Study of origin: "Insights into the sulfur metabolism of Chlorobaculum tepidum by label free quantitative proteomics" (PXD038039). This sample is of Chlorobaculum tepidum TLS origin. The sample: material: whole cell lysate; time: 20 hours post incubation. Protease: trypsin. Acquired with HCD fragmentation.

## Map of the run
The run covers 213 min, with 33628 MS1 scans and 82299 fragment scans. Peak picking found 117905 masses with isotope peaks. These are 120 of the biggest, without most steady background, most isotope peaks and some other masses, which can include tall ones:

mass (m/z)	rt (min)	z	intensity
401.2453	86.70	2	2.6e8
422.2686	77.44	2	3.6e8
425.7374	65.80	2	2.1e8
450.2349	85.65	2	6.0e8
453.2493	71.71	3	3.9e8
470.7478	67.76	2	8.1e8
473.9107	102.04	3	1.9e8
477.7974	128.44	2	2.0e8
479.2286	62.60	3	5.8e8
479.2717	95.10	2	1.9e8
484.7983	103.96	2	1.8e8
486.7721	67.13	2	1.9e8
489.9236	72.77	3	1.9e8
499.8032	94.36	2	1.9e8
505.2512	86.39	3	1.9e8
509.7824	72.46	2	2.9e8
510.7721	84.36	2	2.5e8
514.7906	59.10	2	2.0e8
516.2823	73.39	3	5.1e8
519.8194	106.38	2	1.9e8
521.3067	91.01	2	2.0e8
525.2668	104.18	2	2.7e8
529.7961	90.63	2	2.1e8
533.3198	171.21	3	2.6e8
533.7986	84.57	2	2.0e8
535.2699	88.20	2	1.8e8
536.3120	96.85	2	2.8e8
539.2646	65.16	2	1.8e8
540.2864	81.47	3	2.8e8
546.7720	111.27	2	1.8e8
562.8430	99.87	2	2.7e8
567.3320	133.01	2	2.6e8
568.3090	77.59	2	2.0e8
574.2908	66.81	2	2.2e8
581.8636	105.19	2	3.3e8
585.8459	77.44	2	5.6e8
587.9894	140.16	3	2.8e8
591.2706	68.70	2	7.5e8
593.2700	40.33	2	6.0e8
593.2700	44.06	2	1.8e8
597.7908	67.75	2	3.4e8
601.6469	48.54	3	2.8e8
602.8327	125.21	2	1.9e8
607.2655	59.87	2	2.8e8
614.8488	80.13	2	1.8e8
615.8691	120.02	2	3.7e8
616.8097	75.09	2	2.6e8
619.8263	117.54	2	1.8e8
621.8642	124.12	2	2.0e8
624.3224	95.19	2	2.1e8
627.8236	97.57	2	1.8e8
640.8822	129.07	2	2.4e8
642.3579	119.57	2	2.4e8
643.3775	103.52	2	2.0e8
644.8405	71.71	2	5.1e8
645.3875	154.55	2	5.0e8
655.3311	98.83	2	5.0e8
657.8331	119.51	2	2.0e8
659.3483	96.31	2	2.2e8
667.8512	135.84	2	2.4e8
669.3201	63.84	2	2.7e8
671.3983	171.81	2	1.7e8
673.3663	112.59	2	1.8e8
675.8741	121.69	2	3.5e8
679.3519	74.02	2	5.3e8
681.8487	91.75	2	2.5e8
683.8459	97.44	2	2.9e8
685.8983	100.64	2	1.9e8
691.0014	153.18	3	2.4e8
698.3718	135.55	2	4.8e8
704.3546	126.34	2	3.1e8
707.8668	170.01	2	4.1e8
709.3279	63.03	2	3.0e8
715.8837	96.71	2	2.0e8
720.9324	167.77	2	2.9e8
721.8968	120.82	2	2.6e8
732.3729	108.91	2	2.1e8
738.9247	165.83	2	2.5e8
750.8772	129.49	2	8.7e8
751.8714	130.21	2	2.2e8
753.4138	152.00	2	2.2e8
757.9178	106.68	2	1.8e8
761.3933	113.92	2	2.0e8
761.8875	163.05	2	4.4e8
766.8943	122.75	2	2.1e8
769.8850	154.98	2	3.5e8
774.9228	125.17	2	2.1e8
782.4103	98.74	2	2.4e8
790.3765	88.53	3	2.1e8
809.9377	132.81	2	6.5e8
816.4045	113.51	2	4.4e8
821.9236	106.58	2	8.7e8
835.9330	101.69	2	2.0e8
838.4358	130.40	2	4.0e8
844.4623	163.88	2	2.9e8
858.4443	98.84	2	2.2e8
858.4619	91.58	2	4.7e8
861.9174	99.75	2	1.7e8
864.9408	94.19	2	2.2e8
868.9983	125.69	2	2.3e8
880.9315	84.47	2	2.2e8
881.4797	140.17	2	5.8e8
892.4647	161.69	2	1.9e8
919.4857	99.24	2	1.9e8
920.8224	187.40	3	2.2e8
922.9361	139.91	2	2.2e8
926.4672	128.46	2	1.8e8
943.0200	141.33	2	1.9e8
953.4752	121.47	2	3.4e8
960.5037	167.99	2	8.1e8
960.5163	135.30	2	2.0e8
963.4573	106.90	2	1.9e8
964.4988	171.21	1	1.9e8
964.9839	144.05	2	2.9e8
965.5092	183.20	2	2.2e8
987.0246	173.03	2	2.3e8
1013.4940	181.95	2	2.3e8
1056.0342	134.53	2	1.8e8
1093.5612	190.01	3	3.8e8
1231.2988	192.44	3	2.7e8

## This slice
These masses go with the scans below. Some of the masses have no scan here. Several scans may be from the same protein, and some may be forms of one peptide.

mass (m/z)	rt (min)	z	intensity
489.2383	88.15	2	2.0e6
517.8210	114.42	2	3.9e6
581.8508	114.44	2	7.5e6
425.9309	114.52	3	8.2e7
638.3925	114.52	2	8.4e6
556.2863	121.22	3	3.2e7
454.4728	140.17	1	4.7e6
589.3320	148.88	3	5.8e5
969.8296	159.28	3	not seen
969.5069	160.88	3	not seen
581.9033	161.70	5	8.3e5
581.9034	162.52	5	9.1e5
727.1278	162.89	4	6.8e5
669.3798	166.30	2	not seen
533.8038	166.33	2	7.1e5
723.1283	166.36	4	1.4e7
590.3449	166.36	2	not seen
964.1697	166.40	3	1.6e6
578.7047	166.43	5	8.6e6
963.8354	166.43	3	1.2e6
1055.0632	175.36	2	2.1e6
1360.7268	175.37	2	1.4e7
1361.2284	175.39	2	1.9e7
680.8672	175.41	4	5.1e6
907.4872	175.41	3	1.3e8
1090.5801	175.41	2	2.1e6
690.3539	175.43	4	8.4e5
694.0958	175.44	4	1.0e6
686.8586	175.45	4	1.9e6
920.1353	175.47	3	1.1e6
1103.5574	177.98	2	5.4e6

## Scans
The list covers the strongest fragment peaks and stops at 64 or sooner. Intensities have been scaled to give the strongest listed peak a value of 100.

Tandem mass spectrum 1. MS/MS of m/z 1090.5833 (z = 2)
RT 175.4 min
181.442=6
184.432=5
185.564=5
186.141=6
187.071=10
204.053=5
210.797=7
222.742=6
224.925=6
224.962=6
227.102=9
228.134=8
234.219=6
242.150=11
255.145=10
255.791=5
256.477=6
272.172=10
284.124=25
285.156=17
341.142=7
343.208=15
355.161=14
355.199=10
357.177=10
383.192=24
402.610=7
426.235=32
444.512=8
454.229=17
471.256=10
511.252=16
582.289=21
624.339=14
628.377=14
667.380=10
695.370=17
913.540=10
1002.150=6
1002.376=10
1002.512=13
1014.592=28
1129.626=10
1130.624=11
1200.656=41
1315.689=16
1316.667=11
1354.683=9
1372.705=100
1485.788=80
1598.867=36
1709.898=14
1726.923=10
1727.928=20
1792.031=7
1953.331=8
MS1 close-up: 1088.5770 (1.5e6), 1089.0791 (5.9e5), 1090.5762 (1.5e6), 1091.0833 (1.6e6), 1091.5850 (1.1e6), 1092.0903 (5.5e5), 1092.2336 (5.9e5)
Likeliest peptide: APEGVQILGDADTSVVSVVAPR
Estimated confidence: secure, 99%
Source protein: Large ribosomal subunit protein bL25 (rplY, Q8KCQ1)
Fragment annotation: 187.071 internal EG; 227.102 internal PE; 228.134 internal VQ; 242.150 internal QI; 255.145 y2-NH3; 272.172 y2; 284.124 internal PEG; 285.156 internal GVQ; 343.208 y3; 355.161 b4; 357.177 internal LGDA; 383.192 internal PEGV; 426.235 a5; 454.229 b5; 511.252 internal PEGVQ; 582.289 b6; 624.339 internal PEGVQI; 628.377 y6; 667.380 a7; 695.370 b7; 913.540 y9; 1014.592 y10; 1129.626 y11; 1130.624 y11 M+1; 1200.656 y12; 1315.689 y13; 1354.683 y14-H2O; 1372.705 y14; 1485.788 y15; 1598.867 y16; 1709.898 y17-NH3; 1726.923 y17; 1727.928 y17 M+1

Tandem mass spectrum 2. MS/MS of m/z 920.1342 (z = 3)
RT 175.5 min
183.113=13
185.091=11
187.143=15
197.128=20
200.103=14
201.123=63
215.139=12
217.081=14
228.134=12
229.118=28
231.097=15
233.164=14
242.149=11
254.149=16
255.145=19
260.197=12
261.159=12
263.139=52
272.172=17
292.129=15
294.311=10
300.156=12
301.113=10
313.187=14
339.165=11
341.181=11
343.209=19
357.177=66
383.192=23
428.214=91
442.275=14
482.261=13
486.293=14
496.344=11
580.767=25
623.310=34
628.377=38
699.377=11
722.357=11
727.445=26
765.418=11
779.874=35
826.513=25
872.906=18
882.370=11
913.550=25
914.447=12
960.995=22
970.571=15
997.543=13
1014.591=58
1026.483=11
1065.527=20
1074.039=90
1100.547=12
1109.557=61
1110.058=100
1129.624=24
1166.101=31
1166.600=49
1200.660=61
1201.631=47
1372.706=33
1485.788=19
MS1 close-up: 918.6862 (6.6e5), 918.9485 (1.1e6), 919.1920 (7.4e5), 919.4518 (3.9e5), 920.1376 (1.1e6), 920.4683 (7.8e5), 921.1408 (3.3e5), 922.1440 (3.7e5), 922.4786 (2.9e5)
Compared with scan 1, this peptide measures about 578.23 Da heavier. Shared peaks include that scan's y3, y6, y9, y10, y11, y12, y14 and y15.
Likeliest peptide: DLQAIAPEGVQILGDADTSVVSVVAPR, carrying a calcium ion in place of two protons (+37.947 Da) at an undetermined site
Estimated confidence: probable, 90%
Source protein: Large ribosomal subunit protein bL25 (rplY, Q8KCQ1)
Fragment annotation: 200.103 internal QA; 201.123 a2; 217.081 internal DT; 228.134 internal VQ; 229.118 b2; 242.149 internal LQ; 255.145 y2-NH3; 272.172 y2; 313.187 internal LQA; 339.165 b3-H2O; 343.209 y3; 357.177 b3; 428.214 b4; 442.275 y4; 628.377 y6; 727.445 y7; 826.513 y8; 913.550 y9; 1014.591 y10; 1065.527 y21-NH3(2+); 1074.039 y21(2+); 1100.547 y22-H2O(2+); 1109.557 y22(2+); 1110.058 y22(2+) M+1; 1129.624 y11; 1166.101 y23(2+); 1166.600 y23(2+) M+1; 1200.660 y12; 1201.631 y24(2+); 1372.706 y14; 1485.788 y15

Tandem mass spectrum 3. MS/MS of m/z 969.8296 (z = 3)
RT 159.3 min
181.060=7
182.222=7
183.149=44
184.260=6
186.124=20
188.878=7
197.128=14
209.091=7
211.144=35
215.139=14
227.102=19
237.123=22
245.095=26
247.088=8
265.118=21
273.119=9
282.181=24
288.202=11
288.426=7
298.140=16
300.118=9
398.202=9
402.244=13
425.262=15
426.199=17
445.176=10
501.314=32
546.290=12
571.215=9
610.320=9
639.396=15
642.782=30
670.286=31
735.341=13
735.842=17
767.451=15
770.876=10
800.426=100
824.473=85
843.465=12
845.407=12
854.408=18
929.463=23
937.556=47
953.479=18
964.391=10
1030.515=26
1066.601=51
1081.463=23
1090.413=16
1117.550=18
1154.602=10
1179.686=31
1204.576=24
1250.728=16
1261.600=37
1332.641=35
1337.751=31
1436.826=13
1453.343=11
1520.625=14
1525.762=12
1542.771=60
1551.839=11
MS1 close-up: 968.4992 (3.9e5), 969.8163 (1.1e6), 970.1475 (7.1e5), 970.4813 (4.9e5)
Likeliest peptide: GKPEAM(+15.99)PEHFTIDVSALELGQTLHIR picked at isotope +2
Estimated confidence: probable, 90%
Source protein: Large ribosomal subunit protein bL25 (rplY, Q8KCQ1)
Fragment annotation: 186.124 b2; 288.202 y2; 298.140 internal PEA; 425.262 y3; 445.176 internal PEAM(+15.99); 639.396 y5; 735.341 b13(2+); 735.842 b13(2+) M+1; 767.451 y6; 824.473 y7; 937.556 y8; 1066.601 y9; 1179.686 y10; 1250.728 y11; 1337.751 y12; 1436.826 y13; 1551.839 y14

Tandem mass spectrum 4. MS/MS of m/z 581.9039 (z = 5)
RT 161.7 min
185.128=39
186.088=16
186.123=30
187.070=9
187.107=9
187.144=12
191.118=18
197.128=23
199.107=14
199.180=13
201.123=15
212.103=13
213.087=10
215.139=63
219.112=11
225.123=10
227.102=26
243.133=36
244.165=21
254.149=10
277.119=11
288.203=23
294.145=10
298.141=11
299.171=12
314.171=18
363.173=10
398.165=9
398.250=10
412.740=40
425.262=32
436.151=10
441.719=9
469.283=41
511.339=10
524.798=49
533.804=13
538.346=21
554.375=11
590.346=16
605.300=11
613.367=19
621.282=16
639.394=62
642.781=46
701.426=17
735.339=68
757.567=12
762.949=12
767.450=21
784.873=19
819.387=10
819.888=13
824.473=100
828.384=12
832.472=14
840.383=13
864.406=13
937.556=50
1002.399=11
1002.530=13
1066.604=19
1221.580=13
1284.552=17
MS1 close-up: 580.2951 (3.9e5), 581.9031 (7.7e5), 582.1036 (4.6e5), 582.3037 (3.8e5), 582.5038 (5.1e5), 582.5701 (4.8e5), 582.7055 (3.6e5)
Likeliest peptide: GKPEAM(+15.99)PEHFTIDVSALELGQTLHIR
Estimated confidence: secure, 99%
Source protein: Large ribosomal subunit protein bL25 (rplY, Q8KCQ1)
Fragment annotation: 185.128 internal AL; 186.088 internal GQ; 186.123 b2; 187.107 internal VS; 187.144 internal TI-CO; 197.128 internal TI-H2O; 199.107 internal PE-CO; 215.139 internal TI; 225.123 internal LE-H2O; 227.102 internal PE; 243.133 internal LE; 288.203 y2; 298.141 internal PEA; 299.171 internal LGQ; 314.171 internal ALE; 412.740 y7(2+); 425.262 y3; 469.283 y8(2+); 524.798 y9-H2O(2+); 533.804 y9(2+); 538.346 y4; 590.346 y10(2+); 621.282 b11(2+); 639.394 y5; 735.339 b13(2+); 767.450 y6; 784.873 b14(2+); 819.387 b15-H2O(2+); 819.888 b15-H2O(2+) M+1; 824.473 y7; 828.384 b15(2+); 937.556 y8; 1066.604 y9

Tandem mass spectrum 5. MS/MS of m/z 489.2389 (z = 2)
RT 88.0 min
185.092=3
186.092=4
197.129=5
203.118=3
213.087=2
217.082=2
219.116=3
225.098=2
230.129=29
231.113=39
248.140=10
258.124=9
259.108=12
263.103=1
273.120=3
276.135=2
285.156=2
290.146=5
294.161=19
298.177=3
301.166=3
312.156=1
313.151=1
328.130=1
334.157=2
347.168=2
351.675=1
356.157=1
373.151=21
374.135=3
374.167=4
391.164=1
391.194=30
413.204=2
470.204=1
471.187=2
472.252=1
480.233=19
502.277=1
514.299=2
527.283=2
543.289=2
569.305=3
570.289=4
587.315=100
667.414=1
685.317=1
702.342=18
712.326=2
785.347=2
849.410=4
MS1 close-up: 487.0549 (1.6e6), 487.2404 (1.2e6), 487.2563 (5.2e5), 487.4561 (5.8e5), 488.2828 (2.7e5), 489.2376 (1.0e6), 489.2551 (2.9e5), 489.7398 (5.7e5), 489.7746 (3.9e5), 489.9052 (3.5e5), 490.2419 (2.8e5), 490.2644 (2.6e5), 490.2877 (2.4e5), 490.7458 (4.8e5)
Likeliest peptide: QFDPVTDR
Estimated confidence: secure, 99%
Source protein: Large ribosomal subunit protein bL25 (rplY, Q8KCQ1)
Fragment annotation: 185.092 internal DP-CO; 197.129 internal PV; 213.087 internal DP; 217.082 internal TD; 248.140 a2; 258.124 b2-H2O; 259.108 b2-NH3; 263.103 internal FD; 273.120 y2-NH3; 276.135 b2; 285.156 y5-H2O(2+); 290.146 y2; 294.161 y5(2+); 298.177 internal PVT; 312.156 internal DPV; 351.675 y6(2+); 373.151 b3-H2O; 374.135 b3-NH3; 374.167 y3-NH3; 391.164 b3; 391.194 y3; 413.204 internal DPVT; 470.204 b4-H2O; 471.187 b4-NH3; 472.252 y4-H2O; 480.233 precursor-H2O(2+); 569.305 y5-H2O; 570.289 y5-NH3; 587.315 y5; 685.317 y6-NH3; 702.342 y6; 785.347 b7-H2O; 849.410 y7

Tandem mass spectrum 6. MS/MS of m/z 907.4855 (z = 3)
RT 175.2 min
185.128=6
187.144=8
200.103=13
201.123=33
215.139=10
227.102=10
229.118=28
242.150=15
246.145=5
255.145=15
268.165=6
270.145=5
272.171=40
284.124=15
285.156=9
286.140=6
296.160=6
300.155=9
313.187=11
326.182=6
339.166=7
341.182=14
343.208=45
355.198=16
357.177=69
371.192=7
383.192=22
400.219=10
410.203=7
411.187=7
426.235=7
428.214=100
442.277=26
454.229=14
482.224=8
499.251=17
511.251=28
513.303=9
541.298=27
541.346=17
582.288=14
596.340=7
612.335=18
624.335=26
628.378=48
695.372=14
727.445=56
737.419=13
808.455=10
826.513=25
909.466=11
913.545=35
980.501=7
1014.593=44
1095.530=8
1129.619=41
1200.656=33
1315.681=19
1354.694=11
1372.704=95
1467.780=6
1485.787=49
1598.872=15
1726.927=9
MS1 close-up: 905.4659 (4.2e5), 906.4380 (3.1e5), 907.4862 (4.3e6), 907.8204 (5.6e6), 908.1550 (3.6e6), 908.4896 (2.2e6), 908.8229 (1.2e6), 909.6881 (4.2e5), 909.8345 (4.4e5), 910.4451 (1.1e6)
Relative to scan 2, the neutral mass is about 37.95 Da lighter. The peaks in common include scan 2's y7, y8, y9, y10, y11, y12, y14 and y15.
Likeliest peptide: DLQAIAPEGVQILGDADTSVVSVVAPR
Estimated confidence: secure, 99%
Source protein: Large ribosomal subunit protein bL25 (rplY, Q8KCQ1)
Fragment annotation: 185.128 internal AI; 200.103 internal QA; 201.123 a2; 227.102 internal PE; 229.118 b2; 242.150 internal LQ; 255.145 y2-NH3; 268.165 internal VAP; 272.171 y2; 284.124 internal PEG; 285.156 internal GVQ; 286.140 internal EGV; 313.187 internal LQA; 326.182 y3-NH3; 339.166 b3-H2O; 343.208 y3; 357.177 b3; 383.192 internal PEGV; 400.219 a4; 410.203 b4-H2O; 411.187 b4-NH3; 428.214 b4; 442.277 y4; 511.251 internal PEGVQ; 513.303 a5; 541.298 b5; 541.346 y5; 612.335 b6; 624.335 internal PEGVQI; 628.378 y6; 727.445 y7; 826.513 y8; 913.545 y9; 1014.593 y10; 1129.619 y11; 1200.656 y12; 1315.681 y13; 1354.694 y14-H2O; 1372.704 y14; 1467.780 y15-H2O; 1485.787 y15; 1598.872 y16; 1726.927 y17

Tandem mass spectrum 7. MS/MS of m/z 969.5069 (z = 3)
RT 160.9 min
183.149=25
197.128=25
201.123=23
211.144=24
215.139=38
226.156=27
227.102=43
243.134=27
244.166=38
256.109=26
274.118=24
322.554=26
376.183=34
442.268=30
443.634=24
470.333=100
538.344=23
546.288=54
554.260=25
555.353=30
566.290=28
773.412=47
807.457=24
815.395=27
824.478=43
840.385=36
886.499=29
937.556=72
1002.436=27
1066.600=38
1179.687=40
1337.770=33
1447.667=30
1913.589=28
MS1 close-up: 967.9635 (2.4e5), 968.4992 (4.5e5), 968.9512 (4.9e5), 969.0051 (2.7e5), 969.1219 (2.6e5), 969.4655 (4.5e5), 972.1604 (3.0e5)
Likeliest peptide: GKPEAM(+15.99)PEHFTIDVSALELGQTLHIR picked at isotope +1
Estimated confidence: uncertain, 60%
Source protein: Large ribosomal subunit protein bL25 (rplY, Q8KCQ1), if the peptide is right
Fragment annotation: 538.344 y4; 566.290 b6-CH4SO; 807.457 y7-NH3; 824.478 y7; 937.556 y8; 1066.600 y9; 1179.687 y10; 1337.770 y12

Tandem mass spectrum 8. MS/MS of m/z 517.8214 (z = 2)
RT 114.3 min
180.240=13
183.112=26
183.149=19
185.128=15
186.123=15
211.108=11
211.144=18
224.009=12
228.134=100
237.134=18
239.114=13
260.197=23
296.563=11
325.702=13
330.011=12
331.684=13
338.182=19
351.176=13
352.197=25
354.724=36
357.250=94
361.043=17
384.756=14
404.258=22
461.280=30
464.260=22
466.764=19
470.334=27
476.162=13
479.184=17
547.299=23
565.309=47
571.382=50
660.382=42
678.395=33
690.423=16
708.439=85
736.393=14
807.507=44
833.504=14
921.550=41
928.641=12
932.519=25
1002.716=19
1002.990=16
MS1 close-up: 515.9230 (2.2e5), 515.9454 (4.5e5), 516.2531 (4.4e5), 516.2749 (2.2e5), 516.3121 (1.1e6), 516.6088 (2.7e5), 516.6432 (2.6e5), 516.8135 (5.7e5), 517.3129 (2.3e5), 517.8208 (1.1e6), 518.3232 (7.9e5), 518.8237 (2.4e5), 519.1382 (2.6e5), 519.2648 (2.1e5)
Likeliest peptide: INVHTLPLK
Estimated confidence: secure, 99%
Source protein: Large ribosomal subunit protein bL25 (rplY, Q8KCQ1)
Fragment annotation: 183.149 internal LP-CO; 211.108 b2-NH3; 211.144 internal LP; 228.134 b2; 237.134 internal VH; 239.114 internal HT; 260.197 y2; 338.182 internal VHT; 351.176 internal NVH; 352.197 internal HTL; 354.724 y6(2+); 357.250 y3; 404.258 y7(2+); 461.280 y8(2+); 464.260 b4; 470.334 y4; 547.299 b5-H2O; 565.309 b5; 571.382 y5; 660.382 b6-H2O; 678.395 b6; 690.423 y6-H2O; 708.439 y6; 807.507 y7; 921.550 y8

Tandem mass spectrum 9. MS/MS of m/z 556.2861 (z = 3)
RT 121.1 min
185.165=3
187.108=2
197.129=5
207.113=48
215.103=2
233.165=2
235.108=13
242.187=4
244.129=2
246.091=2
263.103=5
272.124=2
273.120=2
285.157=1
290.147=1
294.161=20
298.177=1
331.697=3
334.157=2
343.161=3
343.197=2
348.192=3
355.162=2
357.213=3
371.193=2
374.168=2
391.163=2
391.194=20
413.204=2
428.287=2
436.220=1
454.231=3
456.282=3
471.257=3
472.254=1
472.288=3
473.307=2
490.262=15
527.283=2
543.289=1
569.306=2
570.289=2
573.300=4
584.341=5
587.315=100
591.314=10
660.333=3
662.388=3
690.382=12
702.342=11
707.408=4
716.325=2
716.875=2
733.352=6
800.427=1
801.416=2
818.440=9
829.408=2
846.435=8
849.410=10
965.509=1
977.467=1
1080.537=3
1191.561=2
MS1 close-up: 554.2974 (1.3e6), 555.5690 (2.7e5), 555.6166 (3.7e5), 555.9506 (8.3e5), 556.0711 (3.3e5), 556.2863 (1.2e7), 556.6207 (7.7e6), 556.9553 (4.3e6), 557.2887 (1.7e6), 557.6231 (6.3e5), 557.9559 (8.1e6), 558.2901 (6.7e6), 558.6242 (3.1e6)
Against scan 5, this peptide measures about 689.37 Da heavier. The peaks in common include scan 5's y2, y3, y5, y5(2+), y6 and y7. Shifted by that mass: scan 5's b2 to 965.509 (b8 here), b3 to 1080.537 (b9 here).
Likeliest peptide: SFIKDVQFDPVTDR
Estimated confidence: secure, 99%
Source protein: Large ribosomal subunit protein bL25 (rplY, Q8KCQ1)
Fragment annotation: 187.108 internal DV-CO; 197.129 internal PV; 207.113 a2; 215.103 internal DV; 235.108 b2; 242.187 internal IK; 244.129 internal KD; 263.103 internal FD; 273.120 y2-NH3; 285.157 y5-H2O(2+); 290.147 y2; 294.161 y5(2+); 298.177 internal PVT; 343.161 y6-NH3(2+); 343.197 internal KDV; 348.192 b3; 357.213 internal IKD; 374.168 y3-NH3; 391.163 internal QFD; 391.194 y3; 413.204 internal DPVT; 456.282 internal IKDV; 471.257 internal KDVQ; 472.254 y4-H2O; 490.262 y4; 569.306 y5-H2O; 570.289 y5-NH3; 573.300 b5-H2O; 587.315 y5; 591.314 b5; 660.333 y11(2+); 662.388 a6; 690.382 b6; 702.342 y6; 716.875 y12(2+); 800.427 b7-H2O; 801.416 b7-NH3; 818.440 b7; 849.410 y7; 965.509 b8; 977.467 y8; 1080.537 b9; 1191.561 y10

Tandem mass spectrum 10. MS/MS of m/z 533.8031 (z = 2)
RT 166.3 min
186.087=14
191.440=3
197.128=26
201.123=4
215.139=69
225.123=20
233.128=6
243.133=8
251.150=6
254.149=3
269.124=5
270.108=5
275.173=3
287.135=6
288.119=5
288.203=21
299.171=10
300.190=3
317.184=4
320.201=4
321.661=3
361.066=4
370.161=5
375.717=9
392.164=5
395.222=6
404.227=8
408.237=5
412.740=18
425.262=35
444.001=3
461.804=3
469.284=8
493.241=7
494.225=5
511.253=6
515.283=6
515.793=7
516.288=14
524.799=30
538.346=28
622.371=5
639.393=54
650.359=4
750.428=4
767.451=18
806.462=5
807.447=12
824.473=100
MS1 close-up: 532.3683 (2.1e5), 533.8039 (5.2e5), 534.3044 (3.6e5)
Against scan 4, the neutral mass is about 1838.89 Da lighter. Recurring here: scan 4's y2, y3, y4, y5, y6, y7, y7(2+) and y8(2+).
Likeliest peptide: ELGQTLHIR
Estimated confidence: secure, 99%
Source protein: Large ribosomal subunit protein bL25 (rplY, Q8KCQ1)
Fragment annotation: 186.087 internal GQ; 215.139 a2; 225.123 b2-H2O; 243.133 b2; 251.150 internal LH; 269.124 internal GQT-H2O; 287.135 internal GQT; 288.203 y2; 299.171 internal LGQ; 320.201 y5(2+); 375.717 y6-NH3(2+); 404.227 y7-NH3(2+); 408.237 y3-NH3; 412.740 y7(2+); 425.262 y3; 469.284 y8(2+); 511.253 b5-H2O; 524.799 precursor-H2O(2+); 538.346 y4; 622.371 y5-NH3; 639.393 y5; 750.428 y6-NH3; 767.451 y6; 806.462 y7-H2O; 807.447 y7-NH3; 824.473 y7

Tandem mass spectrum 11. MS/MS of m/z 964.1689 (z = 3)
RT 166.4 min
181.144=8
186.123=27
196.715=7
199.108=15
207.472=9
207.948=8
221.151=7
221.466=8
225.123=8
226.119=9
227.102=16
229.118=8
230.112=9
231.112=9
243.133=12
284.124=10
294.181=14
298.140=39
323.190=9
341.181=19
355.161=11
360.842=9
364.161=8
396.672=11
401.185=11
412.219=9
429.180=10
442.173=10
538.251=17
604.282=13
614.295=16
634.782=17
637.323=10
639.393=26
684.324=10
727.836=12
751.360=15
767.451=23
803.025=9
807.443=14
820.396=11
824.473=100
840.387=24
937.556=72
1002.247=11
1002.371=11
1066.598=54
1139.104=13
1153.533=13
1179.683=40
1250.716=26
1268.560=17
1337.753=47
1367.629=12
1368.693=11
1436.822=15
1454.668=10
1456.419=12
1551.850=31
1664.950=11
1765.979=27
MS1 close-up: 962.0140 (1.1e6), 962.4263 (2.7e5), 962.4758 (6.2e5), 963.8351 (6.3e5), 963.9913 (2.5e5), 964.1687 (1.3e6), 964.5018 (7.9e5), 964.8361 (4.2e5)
Likeliest peptide: GKPEAMPEHFTIDVSALELGQTLHIR picked at isotope +1
Estimated confidence: secure, 99%
Source protein: Large ribosomal subunit protein bL25 (rplY, Q8KCQ1)
Fragment annotation: 186.123 b2; 199.108 internal PE-CO; 225.123 internal LE-H2O; 227.102 internal PE; 229.118 internal ID; 230.112 internal QT; 243.133 internal LE; 298.140 internal PEA; 364.161 internal PEH; 412.219 b4; 429.180 internal PEAM; 604.282 b11-H2O(2+); 614.295 b6; 639.393 y5; 767.451 y6; 807.443 y7-NH3; 820.396 b15(2+); 824.473 y7; 840.387 b8; 937.556 y8; 1066.598 y9; 1179.683 y10; 1250.716 y11; 1337.753 y12; 1436.822 y13; 1551.850 y14; 1765.979 y16

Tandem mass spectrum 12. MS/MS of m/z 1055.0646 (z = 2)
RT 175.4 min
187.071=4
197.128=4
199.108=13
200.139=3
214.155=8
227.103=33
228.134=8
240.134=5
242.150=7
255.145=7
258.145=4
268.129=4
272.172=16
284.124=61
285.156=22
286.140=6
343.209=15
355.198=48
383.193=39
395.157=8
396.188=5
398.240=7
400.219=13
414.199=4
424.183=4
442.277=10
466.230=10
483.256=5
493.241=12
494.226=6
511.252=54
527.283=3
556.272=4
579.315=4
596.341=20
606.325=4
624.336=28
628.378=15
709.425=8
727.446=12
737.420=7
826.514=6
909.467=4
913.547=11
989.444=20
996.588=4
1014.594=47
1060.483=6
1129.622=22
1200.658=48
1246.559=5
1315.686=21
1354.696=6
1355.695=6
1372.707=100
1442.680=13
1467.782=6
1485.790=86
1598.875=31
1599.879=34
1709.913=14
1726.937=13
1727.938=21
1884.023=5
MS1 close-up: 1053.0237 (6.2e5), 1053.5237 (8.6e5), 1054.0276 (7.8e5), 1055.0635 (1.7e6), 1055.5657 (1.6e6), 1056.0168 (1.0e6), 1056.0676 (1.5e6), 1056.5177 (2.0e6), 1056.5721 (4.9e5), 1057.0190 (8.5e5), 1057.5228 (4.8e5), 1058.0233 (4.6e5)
Against scan 1, the neutral mass is about 71.04 Da lighter. The peaks in common include scan 1's y10, y11, y12, y13, y14, y15, y16 and y17. Moved by the same mass: that scan's b4 to 284.124 (b3 here), b5 to 383.193 (b4 here), b6 to 511.252 (b5 here), b7 to 624.336 (b6 here).
Likeliest peptide: PEGVQILGDADTSVVSVVAPR
Estimated confidence: secure, 99%
Source protein: Large ribosomal subunit protein bL25 (rplY, Q8KCQ1)
Fragment annotation: 187.071 internal EG; 199.108 a2; 200.139 internal VQ-CO; 214.155 internal QI-CO; 227.103 b2; 228.134 internal VQ; 242.150 internal QI; 255.145 y2-NH3; 268.129 internal EGV-H2O; 272.172 y2; 284.124 b3; 285.156 internal GVQ; 286.140 internal EGV; 343.209 y3; 355.198 a4; 383.193 b4; 398.240 internal GVQI; 414.199 internal EGVQ; 442.277 y4; 483.256 a5; 493.241 b5-H2O; 494.226 b5-NH3; 511.252 b5; 596.341 a6; 606.325 b6-H2O; 624.336 b6; 628.378 y6; 709.425 a7; 727.446 y7; 737.420 b7; 826.514 y8; 909.467 b9; 913.547 y9; 996.588 y10-H2O; 1014.594 y10; 1129.622 y11; 1200.658 y12; 1315.686 y13; 1354.696 y14-H2O; 1355.695 y14-H2O M+1; 1372.707 y14; 1467.782 y15-H2O; 1485.790 y15; 1598.875 y16; 1599.879 y16 M+1; 1709.913 y17-NH3; 1726.937 y17; 1727.938 y17 M+1

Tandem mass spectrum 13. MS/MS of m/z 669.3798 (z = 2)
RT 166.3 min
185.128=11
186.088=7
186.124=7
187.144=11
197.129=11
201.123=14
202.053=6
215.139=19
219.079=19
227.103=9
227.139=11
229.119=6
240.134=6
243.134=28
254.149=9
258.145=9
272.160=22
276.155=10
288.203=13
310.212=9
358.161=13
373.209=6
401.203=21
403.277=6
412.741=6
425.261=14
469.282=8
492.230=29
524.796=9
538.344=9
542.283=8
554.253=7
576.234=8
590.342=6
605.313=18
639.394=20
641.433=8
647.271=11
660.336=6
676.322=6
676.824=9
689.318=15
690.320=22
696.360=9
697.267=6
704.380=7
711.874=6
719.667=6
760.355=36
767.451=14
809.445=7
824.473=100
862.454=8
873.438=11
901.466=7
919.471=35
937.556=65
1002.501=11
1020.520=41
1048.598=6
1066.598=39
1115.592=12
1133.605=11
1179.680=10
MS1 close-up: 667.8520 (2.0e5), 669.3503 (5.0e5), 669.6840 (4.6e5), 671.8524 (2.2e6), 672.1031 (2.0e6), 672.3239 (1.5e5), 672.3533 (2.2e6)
Compared with scan 10, the neutral mass is about 271.15 Da heavier. Shared peaks include scan 10's y2, y3, y4, y5, y6, y7, y7(2+) and y8(2+).
Likeliest peptide: SALELGQTLHIR
Estimated confidence: secure, 99%
Source protein: Large ribosomal subunit protein bL25 (rplY, Q8KCQ1)
Fragment annotation: 254.149 b3-H2O; 272.160 b3; 288.203 y2; 373.209 a4; 401.203 b4; 412.741 y7(2+); 425.261 y3; 469.282 y8(2+); 524.796 y9-H2O(2+); 538.344 y4; 590.342 y10(2+); 639.394 y5; 767.451 y6; 824.473 y7; 937.556 y8; 1066.598 y9; 1179.680 y10

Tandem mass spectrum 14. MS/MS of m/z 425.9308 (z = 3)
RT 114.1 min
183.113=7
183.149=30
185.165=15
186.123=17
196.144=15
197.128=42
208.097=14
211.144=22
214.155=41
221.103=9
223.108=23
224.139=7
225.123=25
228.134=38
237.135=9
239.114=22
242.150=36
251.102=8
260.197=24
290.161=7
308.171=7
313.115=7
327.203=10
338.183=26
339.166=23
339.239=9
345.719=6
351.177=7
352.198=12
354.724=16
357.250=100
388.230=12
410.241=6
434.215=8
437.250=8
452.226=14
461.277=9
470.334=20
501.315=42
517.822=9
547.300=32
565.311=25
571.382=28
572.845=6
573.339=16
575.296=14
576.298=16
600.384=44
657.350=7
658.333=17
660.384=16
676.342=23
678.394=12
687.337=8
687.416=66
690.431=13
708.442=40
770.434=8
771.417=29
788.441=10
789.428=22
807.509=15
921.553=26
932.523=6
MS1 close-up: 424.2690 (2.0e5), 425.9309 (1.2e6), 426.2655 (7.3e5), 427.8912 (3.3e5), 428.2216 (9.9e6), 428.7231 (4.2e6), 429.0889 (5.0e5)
Relative to scan 8, the neutral mass is about 241.14 Da heavier. Recurring here: that scan's y3, y4, y5, y6, y6(2+), y7, y8 and y8(2+).
Likeliest peptide: IQINVHTLPLK
Estimated confidence: secure, 99%
Source protein: Large ribosomal subunit protein bL25 (rplY, Q8KCQ1)
Fragment annotation: 214.155 a2; 224.139 b2-H2O; 225.123 b2-NH3; 242.150 b2; 260.197 y2; 327.203 internal INV; 338.183 internal VHT; 339.239 y3-H2O; 345.719 y6-H2O(2+); 351.177 internal NVH; 352.198 internal HTL; 354.724 y6(2+); 357.250 y3; 452.226 internal NVHT; 461.277 y8(2+); 470.334 y4; 517.822 y9(2+); 571.382 y5; 572.845 y10-H2O(2+); 573.339 y10-NH3(2+); 690.431 y6-H2O; 708.442 y6; 788.441 b7-H2O; 789.428 b7-NH3; 807.509 y7; 921.553 y8

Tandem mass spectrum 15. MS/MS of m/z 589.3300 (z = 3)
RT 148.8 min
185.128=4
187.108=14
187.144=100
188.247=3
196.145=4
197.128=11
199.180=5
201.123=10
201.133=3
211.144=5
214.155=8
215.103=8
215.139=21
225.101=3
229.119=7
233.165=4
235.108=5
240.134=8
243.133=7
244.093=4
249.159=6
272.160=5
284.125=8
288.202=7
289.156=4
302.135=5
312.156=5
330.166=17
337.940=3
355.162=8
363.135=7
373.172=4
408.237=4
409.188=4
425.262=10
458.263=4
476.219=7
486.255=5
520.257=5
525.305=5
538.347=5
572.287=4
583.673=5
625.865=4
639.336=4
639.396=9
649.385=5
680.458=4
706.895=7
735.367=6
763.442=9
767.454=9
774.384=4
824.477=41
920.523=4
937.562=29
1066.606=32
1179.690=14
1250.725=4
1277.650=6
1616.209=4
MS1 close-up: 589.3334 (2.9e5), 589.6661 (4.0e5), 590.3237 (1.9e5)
Against scan 13, this peptide measures about 428.22 Da heavier. The peaks in common include scan 13's y3, y4, y5, y6, y7, y8, y9 and y10.
Likeliest peptide: TIDVSALELGQTLHIR
Estimated confidence: secure, 99%
Source protein: Large ribosomal subunit protein bL25 (rplY, Q8KCQ1)
Fragment annotation: 185.128 internal AL; 187.108 internal VS; 187.144 a2; 197.128 b2-H2O; 201.123 internal ID-CO; 215.103 internal DV; 215.139 b2; 229.119 internal ID; 243.133 internal LE; 272.160 internal SAL; 284.125 internal DVS-H2O; 288.202 y2; 302.135 internal DVS; 312.156 b3-H2O; 330.166 b3; 373.172 internal DVSA; 408.237 y3-NH3; 425.262 y3; 538.347 y4; 625.865 y11(2+); 639.396 y5; 767.454 y6; 824.477 y7; 937.562 y8; 1066.606 y9; 1179.690 y10; 1250.725 y11

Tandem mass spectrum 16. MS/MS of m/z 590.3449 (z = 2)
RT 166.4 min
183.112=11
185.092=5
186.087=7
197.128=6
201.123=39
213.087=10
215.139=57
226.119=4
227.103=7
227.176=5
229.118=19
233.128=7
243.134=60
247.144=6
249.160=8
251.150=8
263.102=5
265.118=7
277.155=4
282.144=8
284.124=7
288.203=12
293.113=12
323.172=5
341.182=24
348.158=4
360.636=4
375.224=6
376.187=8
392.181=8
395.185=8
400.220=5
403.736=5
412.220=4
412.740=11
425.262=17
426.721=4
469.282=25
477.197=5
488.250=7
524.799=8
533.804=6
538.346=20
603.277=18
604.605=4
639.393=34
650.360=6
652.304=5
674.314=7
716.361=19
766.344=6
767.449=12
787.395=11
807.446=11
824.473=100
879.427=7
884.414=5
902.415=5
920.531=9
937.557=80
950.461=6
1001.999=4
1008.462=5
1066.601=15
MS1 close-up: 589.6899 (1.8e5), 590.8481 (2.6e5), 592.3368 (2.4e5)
Against scan 10, the neutral mass is about 113.08 Da heavier. Shared peaks include that scan's y2, y3, y4, y5, y6, y7, y7(2+) and y8(2+).
Likeliest peptide: LELGQTLHIR
Estimated confidence: secure, 99%
Source protein: Large ribosomal subunit protein bL25 (rplY, Q8KCQ1)
Fragment annotation: 186.087 internal GQ; 215.139 a2; 243.134 b2; 251.150 internal LH; 288.203 y2; 375.224 y6-H2O(2+); 400.220 internal LGQT; 403.736 y7-H2O(2+); 412.740 y7(2+); 425.262 y3; 469.282 y8(2+); 524.799 y9-H2O(2+); 533.804 y9(2+); 538.346 y4; 639.393 y5; 767.449 y6; 807.446 y7-NH3; 824.473 y7; 920.531 y8-NH3; 937.557 y8; 1066.601 y9

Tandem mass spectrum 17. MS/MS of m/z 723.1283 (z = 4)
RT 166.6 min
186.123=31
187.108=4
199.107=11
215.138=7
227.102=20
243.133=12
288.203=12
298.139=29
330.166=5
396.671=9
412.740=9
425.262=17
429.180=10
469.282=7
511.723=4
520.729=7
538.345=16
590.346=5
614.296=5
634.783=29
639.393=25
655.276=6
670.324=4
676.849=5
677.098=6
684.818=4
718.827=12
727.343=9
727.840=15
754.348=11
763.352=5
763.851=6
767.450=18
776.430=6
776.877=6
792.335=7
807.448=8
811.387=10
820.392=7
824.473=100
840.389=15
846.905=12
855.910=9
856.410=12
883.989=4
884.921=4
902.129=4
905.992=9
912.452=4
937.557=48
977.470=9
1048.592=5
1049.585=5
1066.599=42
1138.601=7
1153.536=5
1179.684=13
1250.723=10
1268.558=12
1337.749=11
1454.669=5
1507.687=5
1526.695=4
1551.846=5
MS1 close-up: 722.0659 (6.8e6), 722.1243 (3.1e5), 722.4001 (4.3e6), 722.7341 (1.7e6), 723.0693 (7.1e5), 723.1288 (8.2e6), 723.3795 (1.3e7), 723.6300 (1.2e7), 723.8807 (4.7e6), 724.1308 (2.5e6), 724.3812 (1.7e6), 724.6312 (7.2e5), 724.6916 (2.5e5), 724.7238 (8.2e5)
Compared with scan 4, the neutral mass is about 16.00 Da lighter. Recurring here: scan 4's y5, y6, y7, y7(2+), y8, y8(2+), y9 and y10(2+). Moved by the same mass, divided by the ion's charge: scan 4's b13(2+) to 727.343, b14(2+) to 776.877, b15(2+) to 820.392.
Likeliest peptide: GKPEAMPEHFTIDVSALELGQTLHIR
Estimated confidence: secure, 99%
Source protein: Large ribosomal subunit protein bL25 (rplY, Q8KCQ1)
Fragment annotation: 186.123 b2; 187.108 internal VS; 199.107 internal PE-CO; 215.138 internal TI; 227.102 internal PE; 243.133 internal LE; 288.203 y2; 298.139 internal PEA; 330.166 internal TID; 412.740 y7(2+); 425.262 y3; 429.180 internal PEAM; 469.282 y8(2+); 538.345 y4; 590.346 y10(2+); 614.296 b6; 639.393 y5; 655.276 internal PEAMPE; 676.849 y24(4+); 677.098 y24(4+) M+1; 718.827 b13-NH3(2+); 727.343 b13(2+); 727.840 b13(2+) M+1; 767.450 y6; 776.430 y14(2+); 776.877 b14(2+); 807.448 y7-NH3; 811.387 b15-H2O(2+); 820.392 b15(2+); 824.473 y7; 840.389 b8; 846.905 b16-H2O(2+); 855.910 b16(2+); 856.410 b16(2+) M+1; 902.129 y24(3+); 912.452 b17(2+); 937.557 y8; 1048.592 y9-H2O; 1066.599 y9; 1138.601 y20(2+); 1179.684 y10; 1250.723 y11; 1337.749 y12; 1551.846 y14

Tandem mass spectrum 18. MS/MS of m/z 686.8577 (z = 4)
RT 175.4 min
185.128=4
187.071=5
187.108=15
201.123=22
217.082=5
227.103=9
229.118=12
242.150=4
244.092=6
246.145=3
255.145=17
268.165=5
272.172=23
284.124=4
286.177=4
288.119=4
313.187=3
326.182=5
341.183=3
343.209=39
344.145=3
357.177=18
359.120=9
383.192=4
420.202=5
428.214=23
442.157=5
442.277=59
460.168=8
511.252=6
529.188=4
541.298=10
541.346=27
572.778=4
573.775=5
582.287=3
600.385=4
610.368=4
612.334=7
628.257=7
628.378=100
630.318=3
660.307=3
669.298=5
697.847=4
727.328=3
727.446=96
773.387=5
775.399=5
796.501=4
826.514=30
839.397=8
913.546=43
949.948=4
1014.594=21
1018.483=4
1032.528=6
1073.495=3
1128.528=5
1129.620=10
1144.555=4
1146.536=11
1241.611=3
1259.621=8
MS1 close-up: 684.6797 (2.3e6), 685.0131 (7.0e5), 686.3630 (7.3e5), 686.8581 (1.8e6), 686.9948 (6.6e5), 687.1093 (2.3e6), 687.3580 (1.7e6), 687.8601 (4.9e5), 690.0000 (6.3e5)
Relative to scan 6, the neutral mass is about 23.97 Da heavier. The peaks in common include that scan's y4, y5, y6, y7, y8, y9, y10 and y11.
Likeliest peptide: DLQAIAPEGVQILGDADTSVVSVVAPR plus an aluminium ion in place of three protons (+23.958 Da), site not determined
Estimated confidence: probable, 90%
Source protein: Large ribosomal subunit protein bL25 (rplY, Q8KCQ1)
Fragment annotation: 185.128 internal AI; 187.071 internal DA; 187.108 internal SV; 201.123 a2; 217.082 internal DT; 229.118 b2; 242.150 internal LQ; 244.092 internal GDA; 255.145 y2-NH3; 268.165 internal VAP; 272.172 y2; 286.177 internal SVV; 288.119 internal ADT; 313.187 internal LQA; 326.182 y3-NH3; 343.209 y3; 357.177 b3; 359.120 internal GDAD; 428.214 b4; 442.277 y4; 541.298 b5; 541.346 y5; 610.368 y6-H2O; 612.334 b6; 628.378 y6; 727.446 y7; 826.514 y8; 913.546 y9; 1014.594 y10; 1018.483 b10; 1128.528 b11-H2O; 1129.620 y11; 1146.536 b11; 1241.611 b12-H2O; 1259.621 b12

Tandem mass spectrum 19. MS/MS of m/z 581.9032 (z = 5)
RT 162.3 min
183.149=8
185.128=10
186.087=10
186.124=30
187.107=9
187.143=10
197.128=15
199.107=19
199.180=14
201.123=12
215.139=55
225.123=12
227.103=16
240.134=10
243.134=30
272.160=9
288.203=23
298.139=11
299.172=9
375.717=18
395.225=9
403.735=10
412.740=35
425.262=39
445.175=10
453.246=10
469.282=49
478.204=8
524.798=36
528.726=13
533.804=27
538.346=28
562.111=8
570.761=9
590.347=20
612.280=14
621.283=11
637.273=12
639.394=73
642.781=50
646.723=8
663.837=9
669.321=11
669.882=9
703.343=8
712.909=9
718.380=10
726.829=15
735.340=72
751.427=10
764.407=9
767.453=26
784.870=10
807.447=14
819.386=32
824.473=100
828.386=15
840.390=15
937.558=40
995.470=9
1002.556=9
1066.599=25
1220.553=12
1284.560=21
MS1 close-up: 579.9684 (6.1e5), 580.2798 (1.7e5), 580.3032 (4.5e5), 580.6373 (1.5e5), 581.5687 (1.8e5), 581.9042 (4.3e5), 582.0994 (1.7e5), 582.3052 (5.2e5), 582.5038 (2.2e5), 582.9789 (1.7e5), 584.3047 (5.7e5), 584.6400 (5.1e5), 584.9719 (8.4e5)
The same precursor as scan 4. The peaks in common include scan 4's y6, y7, y7(2+), y8, y8(2+), y9, y9(2+) and y10(2+).
Likeliest peptide: GKPEAM(+15.99)PEHFTIDVSALELGQTLHIR
Estimated confidence: secure, 99%
Source protein: Large ribosomal subunit protein bL25 (rplY, Q8KCQ1)
Fragment annotation: 185.128 internal AL; 186.087 internal GQ; 186.124 b2; 187.107 internal VS; 187.143 internal TI-CO; 197.128 internal TI-H2O; 199.107 internal PE-CO; 215.139 internal TI; 225.123 internal LE-H2O; 227.103 internal PE; 243.134 internal LE; 272.160 internal SAL; 288.203 y2; 298.139 internal PEA; 299.172 internal LGQ; 375.717 y6-NH3(2+); 403.735 y7-H2O(2+); 412.740 y7(2+); 425.262 y3; 445.175 internal PEAM(+15.99); 469.282 y8(2+); 524.798 y9-H2O(2+); 533.804 y9(2+); 538.346 y4; 570.761 b10(2+); 590.347 y10(2+); 612.280 b6-H2O; 621.283 b11(2+); 639.394 y5; 726.829 b13-NH3(2+); 735.340 b13(2+); 767.453 y6; 784.870 b14(2+); 807.447 y7-NH3; 819.386 b15-H2O(2+); 824.473 y7; 828.386 b15(2+); 937.558 y8; 1066.599 y9

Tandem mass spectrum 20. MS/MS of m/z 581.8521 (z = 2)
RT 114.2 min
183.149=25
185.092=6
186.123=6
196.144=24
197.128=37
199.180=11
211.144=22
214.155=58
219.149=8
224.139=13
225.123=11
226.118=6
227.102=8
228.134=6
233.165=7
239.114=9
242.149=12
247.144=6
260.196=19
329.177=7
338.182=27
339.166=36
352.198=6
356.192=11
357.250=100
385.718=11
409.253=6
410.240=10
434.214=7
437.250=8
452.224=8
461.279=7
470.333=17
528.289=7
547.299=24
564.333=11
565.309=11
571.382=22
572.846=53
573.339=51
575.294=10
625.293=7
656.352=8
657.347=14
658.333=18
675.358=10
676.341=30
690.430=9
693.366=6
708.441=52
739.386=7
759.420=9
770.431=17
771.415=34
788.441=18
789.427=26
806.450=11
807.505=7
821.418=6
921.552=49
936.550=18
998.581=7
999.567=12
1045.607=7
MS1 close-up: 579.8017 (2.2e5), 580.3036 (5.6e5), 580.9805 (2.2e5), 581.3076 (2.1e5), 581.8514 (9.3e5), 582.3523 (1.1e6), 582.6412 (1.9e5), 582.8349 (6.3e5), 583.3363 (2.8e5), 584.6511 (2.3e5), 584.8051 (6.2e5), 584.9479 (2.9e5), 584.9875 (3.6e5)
Relative to scan 14, the neutral mass is about 113.08 Da lighter. Shared peaks include that scan's y2, y3, y4, y5, y6, y7, y8 and y8(2+).
Likeliest peptide: QINVHTLPLK
Estimated confidence: secure, 99%
Source protein: Large ribosomal subunit protein bL25 (rplY, Q8KCQ1)
Fragment annotation: 183.149 internal LP-CO; 211.144 internal LP; 214.155 a2; 224.139 b2-H2O; 225.123 b2-NH3; 228.134 internal IN; 239.114 internal HT; 242.149 b2; 260.196 y2; 338.182 b3-H2O; 339.166 b3-NH3; 352.198 internal HTL; 356.192 b3; 357.250 y3; 437.250 b4-H2O; 452.224 internal NVHT; 461.279 y8(2+); 470.333 y4; 571.382 y5; 572.846 precursor-H2O(2+); 573.339 precursor-NH3(2+); 575.294 b5-NH3; 675.358 b6-H2O; 676.341 b6-NH3; 690.430 y6-H2O; 693.366 b6; 708.441 y6; 788.441 b7-H2O; 789.427 b7-NH3; 806.450 b7; 807.505 y7; 921.552 y8; 998.581 b9-H2O; 999.567 b9-NH3

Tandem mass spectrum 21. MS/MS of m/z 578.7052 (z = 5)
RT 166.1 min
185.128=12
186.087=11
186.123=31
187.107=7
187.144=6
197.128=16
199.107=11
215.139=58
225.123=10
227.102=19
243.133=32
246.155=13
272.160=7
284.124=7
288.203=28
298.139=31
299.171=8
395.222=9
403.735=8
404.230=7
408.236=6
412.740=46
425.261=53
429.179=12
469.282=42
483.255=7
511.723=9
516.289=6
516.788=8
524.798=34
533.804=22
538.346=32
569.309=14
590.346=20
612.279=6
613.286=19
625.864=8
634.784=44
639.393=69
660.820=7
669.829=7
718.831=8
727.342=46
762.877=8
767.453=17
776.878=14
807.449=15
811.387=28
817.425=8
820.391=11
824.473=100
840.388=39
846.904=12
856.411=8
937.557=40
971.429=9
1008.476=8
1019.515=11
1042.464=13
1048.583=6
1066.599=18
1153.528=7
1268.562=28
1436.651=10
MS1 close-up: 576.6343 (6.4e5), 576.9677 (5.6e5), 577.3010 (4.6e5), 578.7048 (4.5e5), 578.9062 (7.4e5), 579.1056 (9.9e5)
The same neutral mass as scan 17, in a different charge state. Shared peaks include scan 17's y5, y6, y7, y7(2+), y8, y8(2+), y9 and y10(2+).
Likeliest peptide: GKPEAMPEHFTIDVSALELGQTLHIR
Estimated confidence: secure, 99%
Source protein: Large ribosomal subunit protein bL25 (rplY, Q8KCQ1)
Fragment annotation: 185.128 internal AL; 186.087 internal GQ; 186.123 b2; 187.107 internal VS; 187.144 internal TI-CO; 197.128 internal TI-H2O; 199.107 internal PE-CO; 215.139 internal TI; 225.123 internal LE-H2O; 227.102 internal PE; 243.133 internal LE; 272.160 internal SAL; 288.203 y2; 298.139 internal PEA; 299.171 internal LGQ; 403.735 y7-H2O(2+); 404.230 y7-NH3(2+); 408.236 y3-NH3; 412.740 y7(2+); 425.261 y3; 429.179 internal PEAM; 469.282 y8(2+); 483.255 b5; 524.798 y9-H2O(2+); 533.804 y9(2+); 538.346 y4; 590.346 y10(2+); 612.279 internal PEHFT; 613.286 b11(2+); 625.864 y11(2+); 639.393 y5; 660.820 b12-H2O(2+); 669.829 b12(2+); 718.831 b13-NH3(2+); 727.342 b13(2+); 767.453 y6; 776.878 b14(2+); 807.449 y7-NH3; 811.387 b15-H2O(2+); 820.391 b15(2+); 824.473 y7; 840.388 b8; 846.904 b16-H2O(2+); 937.557 y8; 1048.583 y9-H2O; 1066.599 y9; 1436.651 b13-NH3

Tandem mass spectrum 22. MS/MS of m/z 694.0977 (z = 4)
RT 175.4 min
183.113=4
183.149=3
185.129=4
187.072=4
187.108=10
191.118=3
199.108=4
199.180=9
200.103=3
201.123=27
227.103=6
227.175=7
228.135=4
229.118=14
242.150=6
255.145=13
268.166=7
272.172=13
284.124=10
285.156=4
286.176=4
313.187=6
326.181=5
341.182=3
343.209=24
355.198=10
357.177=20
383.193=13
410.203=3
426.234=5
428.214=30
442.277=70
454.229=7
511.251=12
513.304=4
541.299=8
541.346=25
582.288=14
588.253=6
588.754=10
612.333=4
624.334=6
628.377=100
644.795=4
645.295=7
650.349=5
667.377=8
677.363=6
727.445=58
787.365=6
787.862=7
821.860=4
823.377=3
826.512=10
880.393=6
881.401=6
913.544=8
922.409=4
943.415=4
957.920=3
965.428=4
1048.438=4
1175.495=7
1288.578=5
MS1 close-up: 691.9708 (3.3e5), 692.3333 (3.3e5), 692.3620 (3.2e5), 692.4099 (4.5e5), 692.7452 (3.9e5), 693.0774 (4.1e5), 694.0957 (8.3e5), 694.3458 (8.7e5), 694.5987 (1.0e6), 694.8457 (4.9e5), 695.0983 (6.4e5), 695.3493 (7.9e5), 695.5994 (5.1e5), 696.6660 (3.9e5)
Compared with scan 6, the neutral mass is about 52.93 Da heavier. Shared peaks include that scan's y2, y3, y4, y5, y6, y7, y8 and y9.
Likeliest peptide: DLQAIAPEGVQILGDADTSVVSVVAPR with an iron(III) ion in place of three protons (+52.911 Da); the site is not settled
Estimated confidence: probable, 90%
Source protein: Large ribosomal subunit protein bL25 (rplY, Q8KCQ1)
Fragment annotation: 185.129 internal AI; 187.072 internal DA; 187.108 internal SV; 199.180 internal IL-CO; 200.103 internal QA; 201.123 a2; 227.175 internal IL; 228.135 internal VQ; 229.118 b2; 242.150 internal LQ; 255.145 y2-NH3; 268.166 internal VAP; 272.172 y2; 285.156 internal GVQ; 286.176 internal SVV; 313.187 internal LQA; 326.181 y3-NH3; 343.209 y3; 357.177 b3; 410.203 b4-H2O; 428.214 b4; 442.277 y4; 513.304 a5; 541.299 b5; 541.346 y5; 612.333 b6; 628.377 y6; 727.445 y7; 826.512 y8; 913.544 y9; 1175.495 b11; 1288.578 b12

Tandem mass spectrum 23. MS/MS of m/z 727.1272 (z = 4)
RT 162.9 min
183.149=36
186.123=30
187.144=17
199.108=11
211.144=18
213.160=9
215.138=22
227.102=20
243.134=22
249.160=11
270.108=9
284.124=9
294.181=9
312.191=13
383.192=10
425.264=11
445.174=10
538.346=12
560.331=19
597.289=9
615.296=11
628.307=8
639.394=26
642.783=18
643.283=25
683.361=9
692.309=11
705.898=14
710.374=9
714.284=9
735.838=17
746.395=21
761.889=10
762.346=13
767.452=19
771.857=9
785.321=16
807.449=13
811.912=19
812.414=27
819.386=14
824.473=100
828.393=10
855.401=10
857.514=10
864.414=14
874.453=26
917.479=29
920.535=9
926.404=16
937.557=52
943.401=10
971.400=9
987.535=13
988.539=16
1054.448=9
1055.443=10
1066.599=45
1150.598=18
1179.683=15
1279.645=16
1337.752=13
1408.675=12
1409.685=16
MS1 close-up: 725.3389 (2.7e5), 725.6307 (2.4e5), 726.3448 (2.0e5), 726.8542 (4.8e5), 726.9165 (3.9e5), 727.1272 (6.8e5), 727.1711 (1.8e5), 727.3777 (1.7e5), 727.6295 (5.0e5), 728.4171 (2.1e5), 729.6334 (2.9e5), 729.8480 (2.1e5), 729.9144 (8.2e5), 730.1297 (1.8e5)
Same neutral mass as scan 19, at another charge. The peaks in common include scan 19's b15(2+), y3, y4, y5, y6, y7, y8 and y9.
Likeliest peptide: GKPEAM(+15.99)PEHFTIDVSALELGQTLHIR
Estimated confidence: probable, 90%
Source protein: Large ribosomal subunit protein bL25 (rplY, Q8KCQ1)
Fragment annotation: 186.123 b2; 425.264 y3; 445.174 internal PEAM(+15.99); 538.346 y4; 639.394 y5; 767.452 y6; 807.449 y7-NH3; 819.386 b15-H2O(2+); 824.473 y7; 828.393 b15(2+); 855.401 b16-NH3(2+); 920.535 y8-NH3; 937.557 y8; 1066.599 y9; 1179.683 y10; 1337.752 y12

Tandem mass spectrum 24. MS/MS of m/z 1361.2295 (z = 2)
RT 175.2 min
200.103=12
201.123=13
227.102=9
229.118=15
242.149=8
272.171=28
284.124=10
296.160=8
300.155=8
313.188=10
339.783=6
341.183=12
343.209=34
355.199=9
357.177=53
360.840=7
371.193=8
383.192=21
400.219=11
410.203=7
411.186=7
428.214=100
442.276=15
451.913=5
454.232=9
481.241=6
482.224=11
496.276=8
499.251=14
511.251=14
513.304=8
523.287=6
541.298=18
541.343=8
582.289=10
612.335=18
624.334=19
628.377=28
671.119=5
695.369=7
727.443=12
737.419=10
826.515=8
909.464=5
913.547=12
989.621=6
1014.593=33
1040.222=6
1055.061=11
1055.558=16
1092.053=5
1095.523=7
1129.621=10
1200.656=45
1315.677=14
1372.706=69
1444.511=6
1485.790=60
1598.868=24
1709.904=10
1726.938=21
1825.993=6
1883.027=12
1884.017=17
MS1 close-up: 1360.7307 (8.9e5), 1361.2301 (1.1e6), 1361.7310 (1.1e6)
Likeliest peptide: DLQAIAPEGVQILGDADTSVVSVVAPR picked at isotope +1
Estimated confidence: secure, 99%
Source protein: Large ribosomal subunit protein bL25 (rplY, Q8KCQ1)
Fragment annotation: 200.103 internal QA; 201.123 a2; 227.102 internal PE; 229.118 b2; 242.149 internal LQ; 272.171 y2; 284.124 internal PEG; 313.188 internal LQA; 343.209 y3; 357.177 b3; 383.192 internal PEGV; 400.219 a4; 410.203 b4-H2O; 411.186 b4-NH3; 428.214 b4; 442.276 y4; 511.251 internal PEGVQ; 513.304 a5; 523.287 b5-H2O; 541.298 b5; 541.343 y5; 612.335 b6; 624.334 internal PEGVQI; 628.377 y6; 727.443 y7; 826.515 y8; 913.547 y9; 1014.593 y10; 1055.061 y21(2+); 1055.558 y21(2+) M+1; 1129.621 y11; 1200.656 y12; 1315.677 y13; 1372.706 y14; 1485.790 y15; 1598.868 y16; 1709.904 y17-NH3; 1726.938 y17; 1825.993 y18; 1883.027 y19; 1884.017 y19 M+1

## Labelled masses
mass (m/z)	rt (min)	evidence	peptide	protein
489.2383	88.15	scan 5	QFDPVTDR	rplY
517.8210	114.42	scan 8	INVHTLPLK	rplY
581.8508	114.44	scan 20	QINVHTLPLK	rplY
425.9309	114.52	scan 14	IQINVHTLPLK	rplY
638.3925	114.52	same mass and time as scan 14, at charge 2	IQINVHTLPLK	rplY
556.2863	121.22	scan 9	SFIKDVQFDPVTDR	rplY
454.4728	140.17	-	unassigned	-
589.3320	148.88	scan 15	TIDVSALELGQTLHIR	rplY
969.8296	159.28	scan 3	GKPEAM(+15.99)PEHFTIDVSALELGQTLHIR picked at isotope +2	rplY
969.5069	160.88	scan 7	GKPEAM(+15.99)PEHFTIDVSALELGQTLHIR picked at isotope +1 (uncertain)	rplY, if the peptide is right
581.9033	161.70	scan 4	GKPEAM(+15.99)PEHFTIDVSALELGQTLHIR	rplY
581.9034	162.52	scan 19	GKPEAM(+15.99)PEHFTIDVSALELGQTLHIR	rplY
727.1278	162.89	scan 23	GKPEAM(+15.99)PEHFTIDVSALELGQTLHIR	rplY
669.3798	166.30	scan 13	SALELGQTLHIR	rplY
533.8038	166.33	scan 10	ELGQTLHIR	rplY
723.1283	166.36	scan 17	GKPEAMPEHFTIDVSALELGQTLHIR	rplY
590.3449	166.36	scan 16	LELGQTLHIR	rplY
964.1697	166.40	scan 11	GKPEAMPEHFTIDVSALELGQTLHIR picked at isotope +1	rplY
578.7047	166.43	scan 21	GKPEAMPEHFTIDVSALELGQTLHIR	rplY
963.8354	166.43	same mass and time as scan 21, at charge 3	GKPEAMPEHFTIDVSALELGQTLHIR	rplY
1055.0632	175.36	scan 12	PEGVQILGDADTSVVSVVAPR	rplY
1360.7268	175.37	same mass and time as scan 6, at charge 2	DLQAIAPEGVQILGDADTSVVSVVAPR	rplY
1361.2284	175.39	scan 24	DLQAIAPEGVQILGDADTSVVSVVAPR picked at isotope +1	rplY
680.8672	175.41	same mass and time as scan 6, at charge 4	DLQAIAPEGVQILGDADTSVVSVVAPR	rplY
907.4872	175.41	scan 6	DLQAIAPEGVQILGDADTSVVSVVAPR	rplY
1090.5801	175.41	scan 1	APEGVQILGDADTSVVSVVAPR	rplY
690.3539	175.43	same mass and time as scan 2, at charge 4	DLQAIAPEGVQILGDADTSVVSVVAPR, carrying a calcium ion in place of two protons (+37.947 Da) at an undetermined site	rplY
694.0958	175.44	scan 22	DLQAIAPEGVQILGDADTSVVSVVAPR and an iron(III) ion in place of three protons (+52.911 Da), position not fixed by the fragments	rplY
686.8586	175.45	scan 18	DLQAIAPEGVQILGDADTSVVSVVAPR with an aluminium ion in place of three protons (+23.958 Da) (unlocalised)	rplY
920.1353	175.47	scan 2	DLQAIAPEGVQILGDADTSVVSVVAPR, carrying a calcium ion in place of two protons (+37.947 Da) at an undetermined site	rplY
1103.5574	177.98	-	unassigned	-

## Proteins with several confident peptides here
- Scans 1, 2, 3, 4, 5, 6, 8, 9, 10, 11, 12, 13, 14, 15, 16, 17, 18, 19, 20, 21, 22, 23 and 24: 13 peptides of Large ribosomal subunit protein bL25 (rplY, Q8KCQ1). These scans cover residues 72-85 and 122-185 of its 199 residues. Scan 7 may belong here too.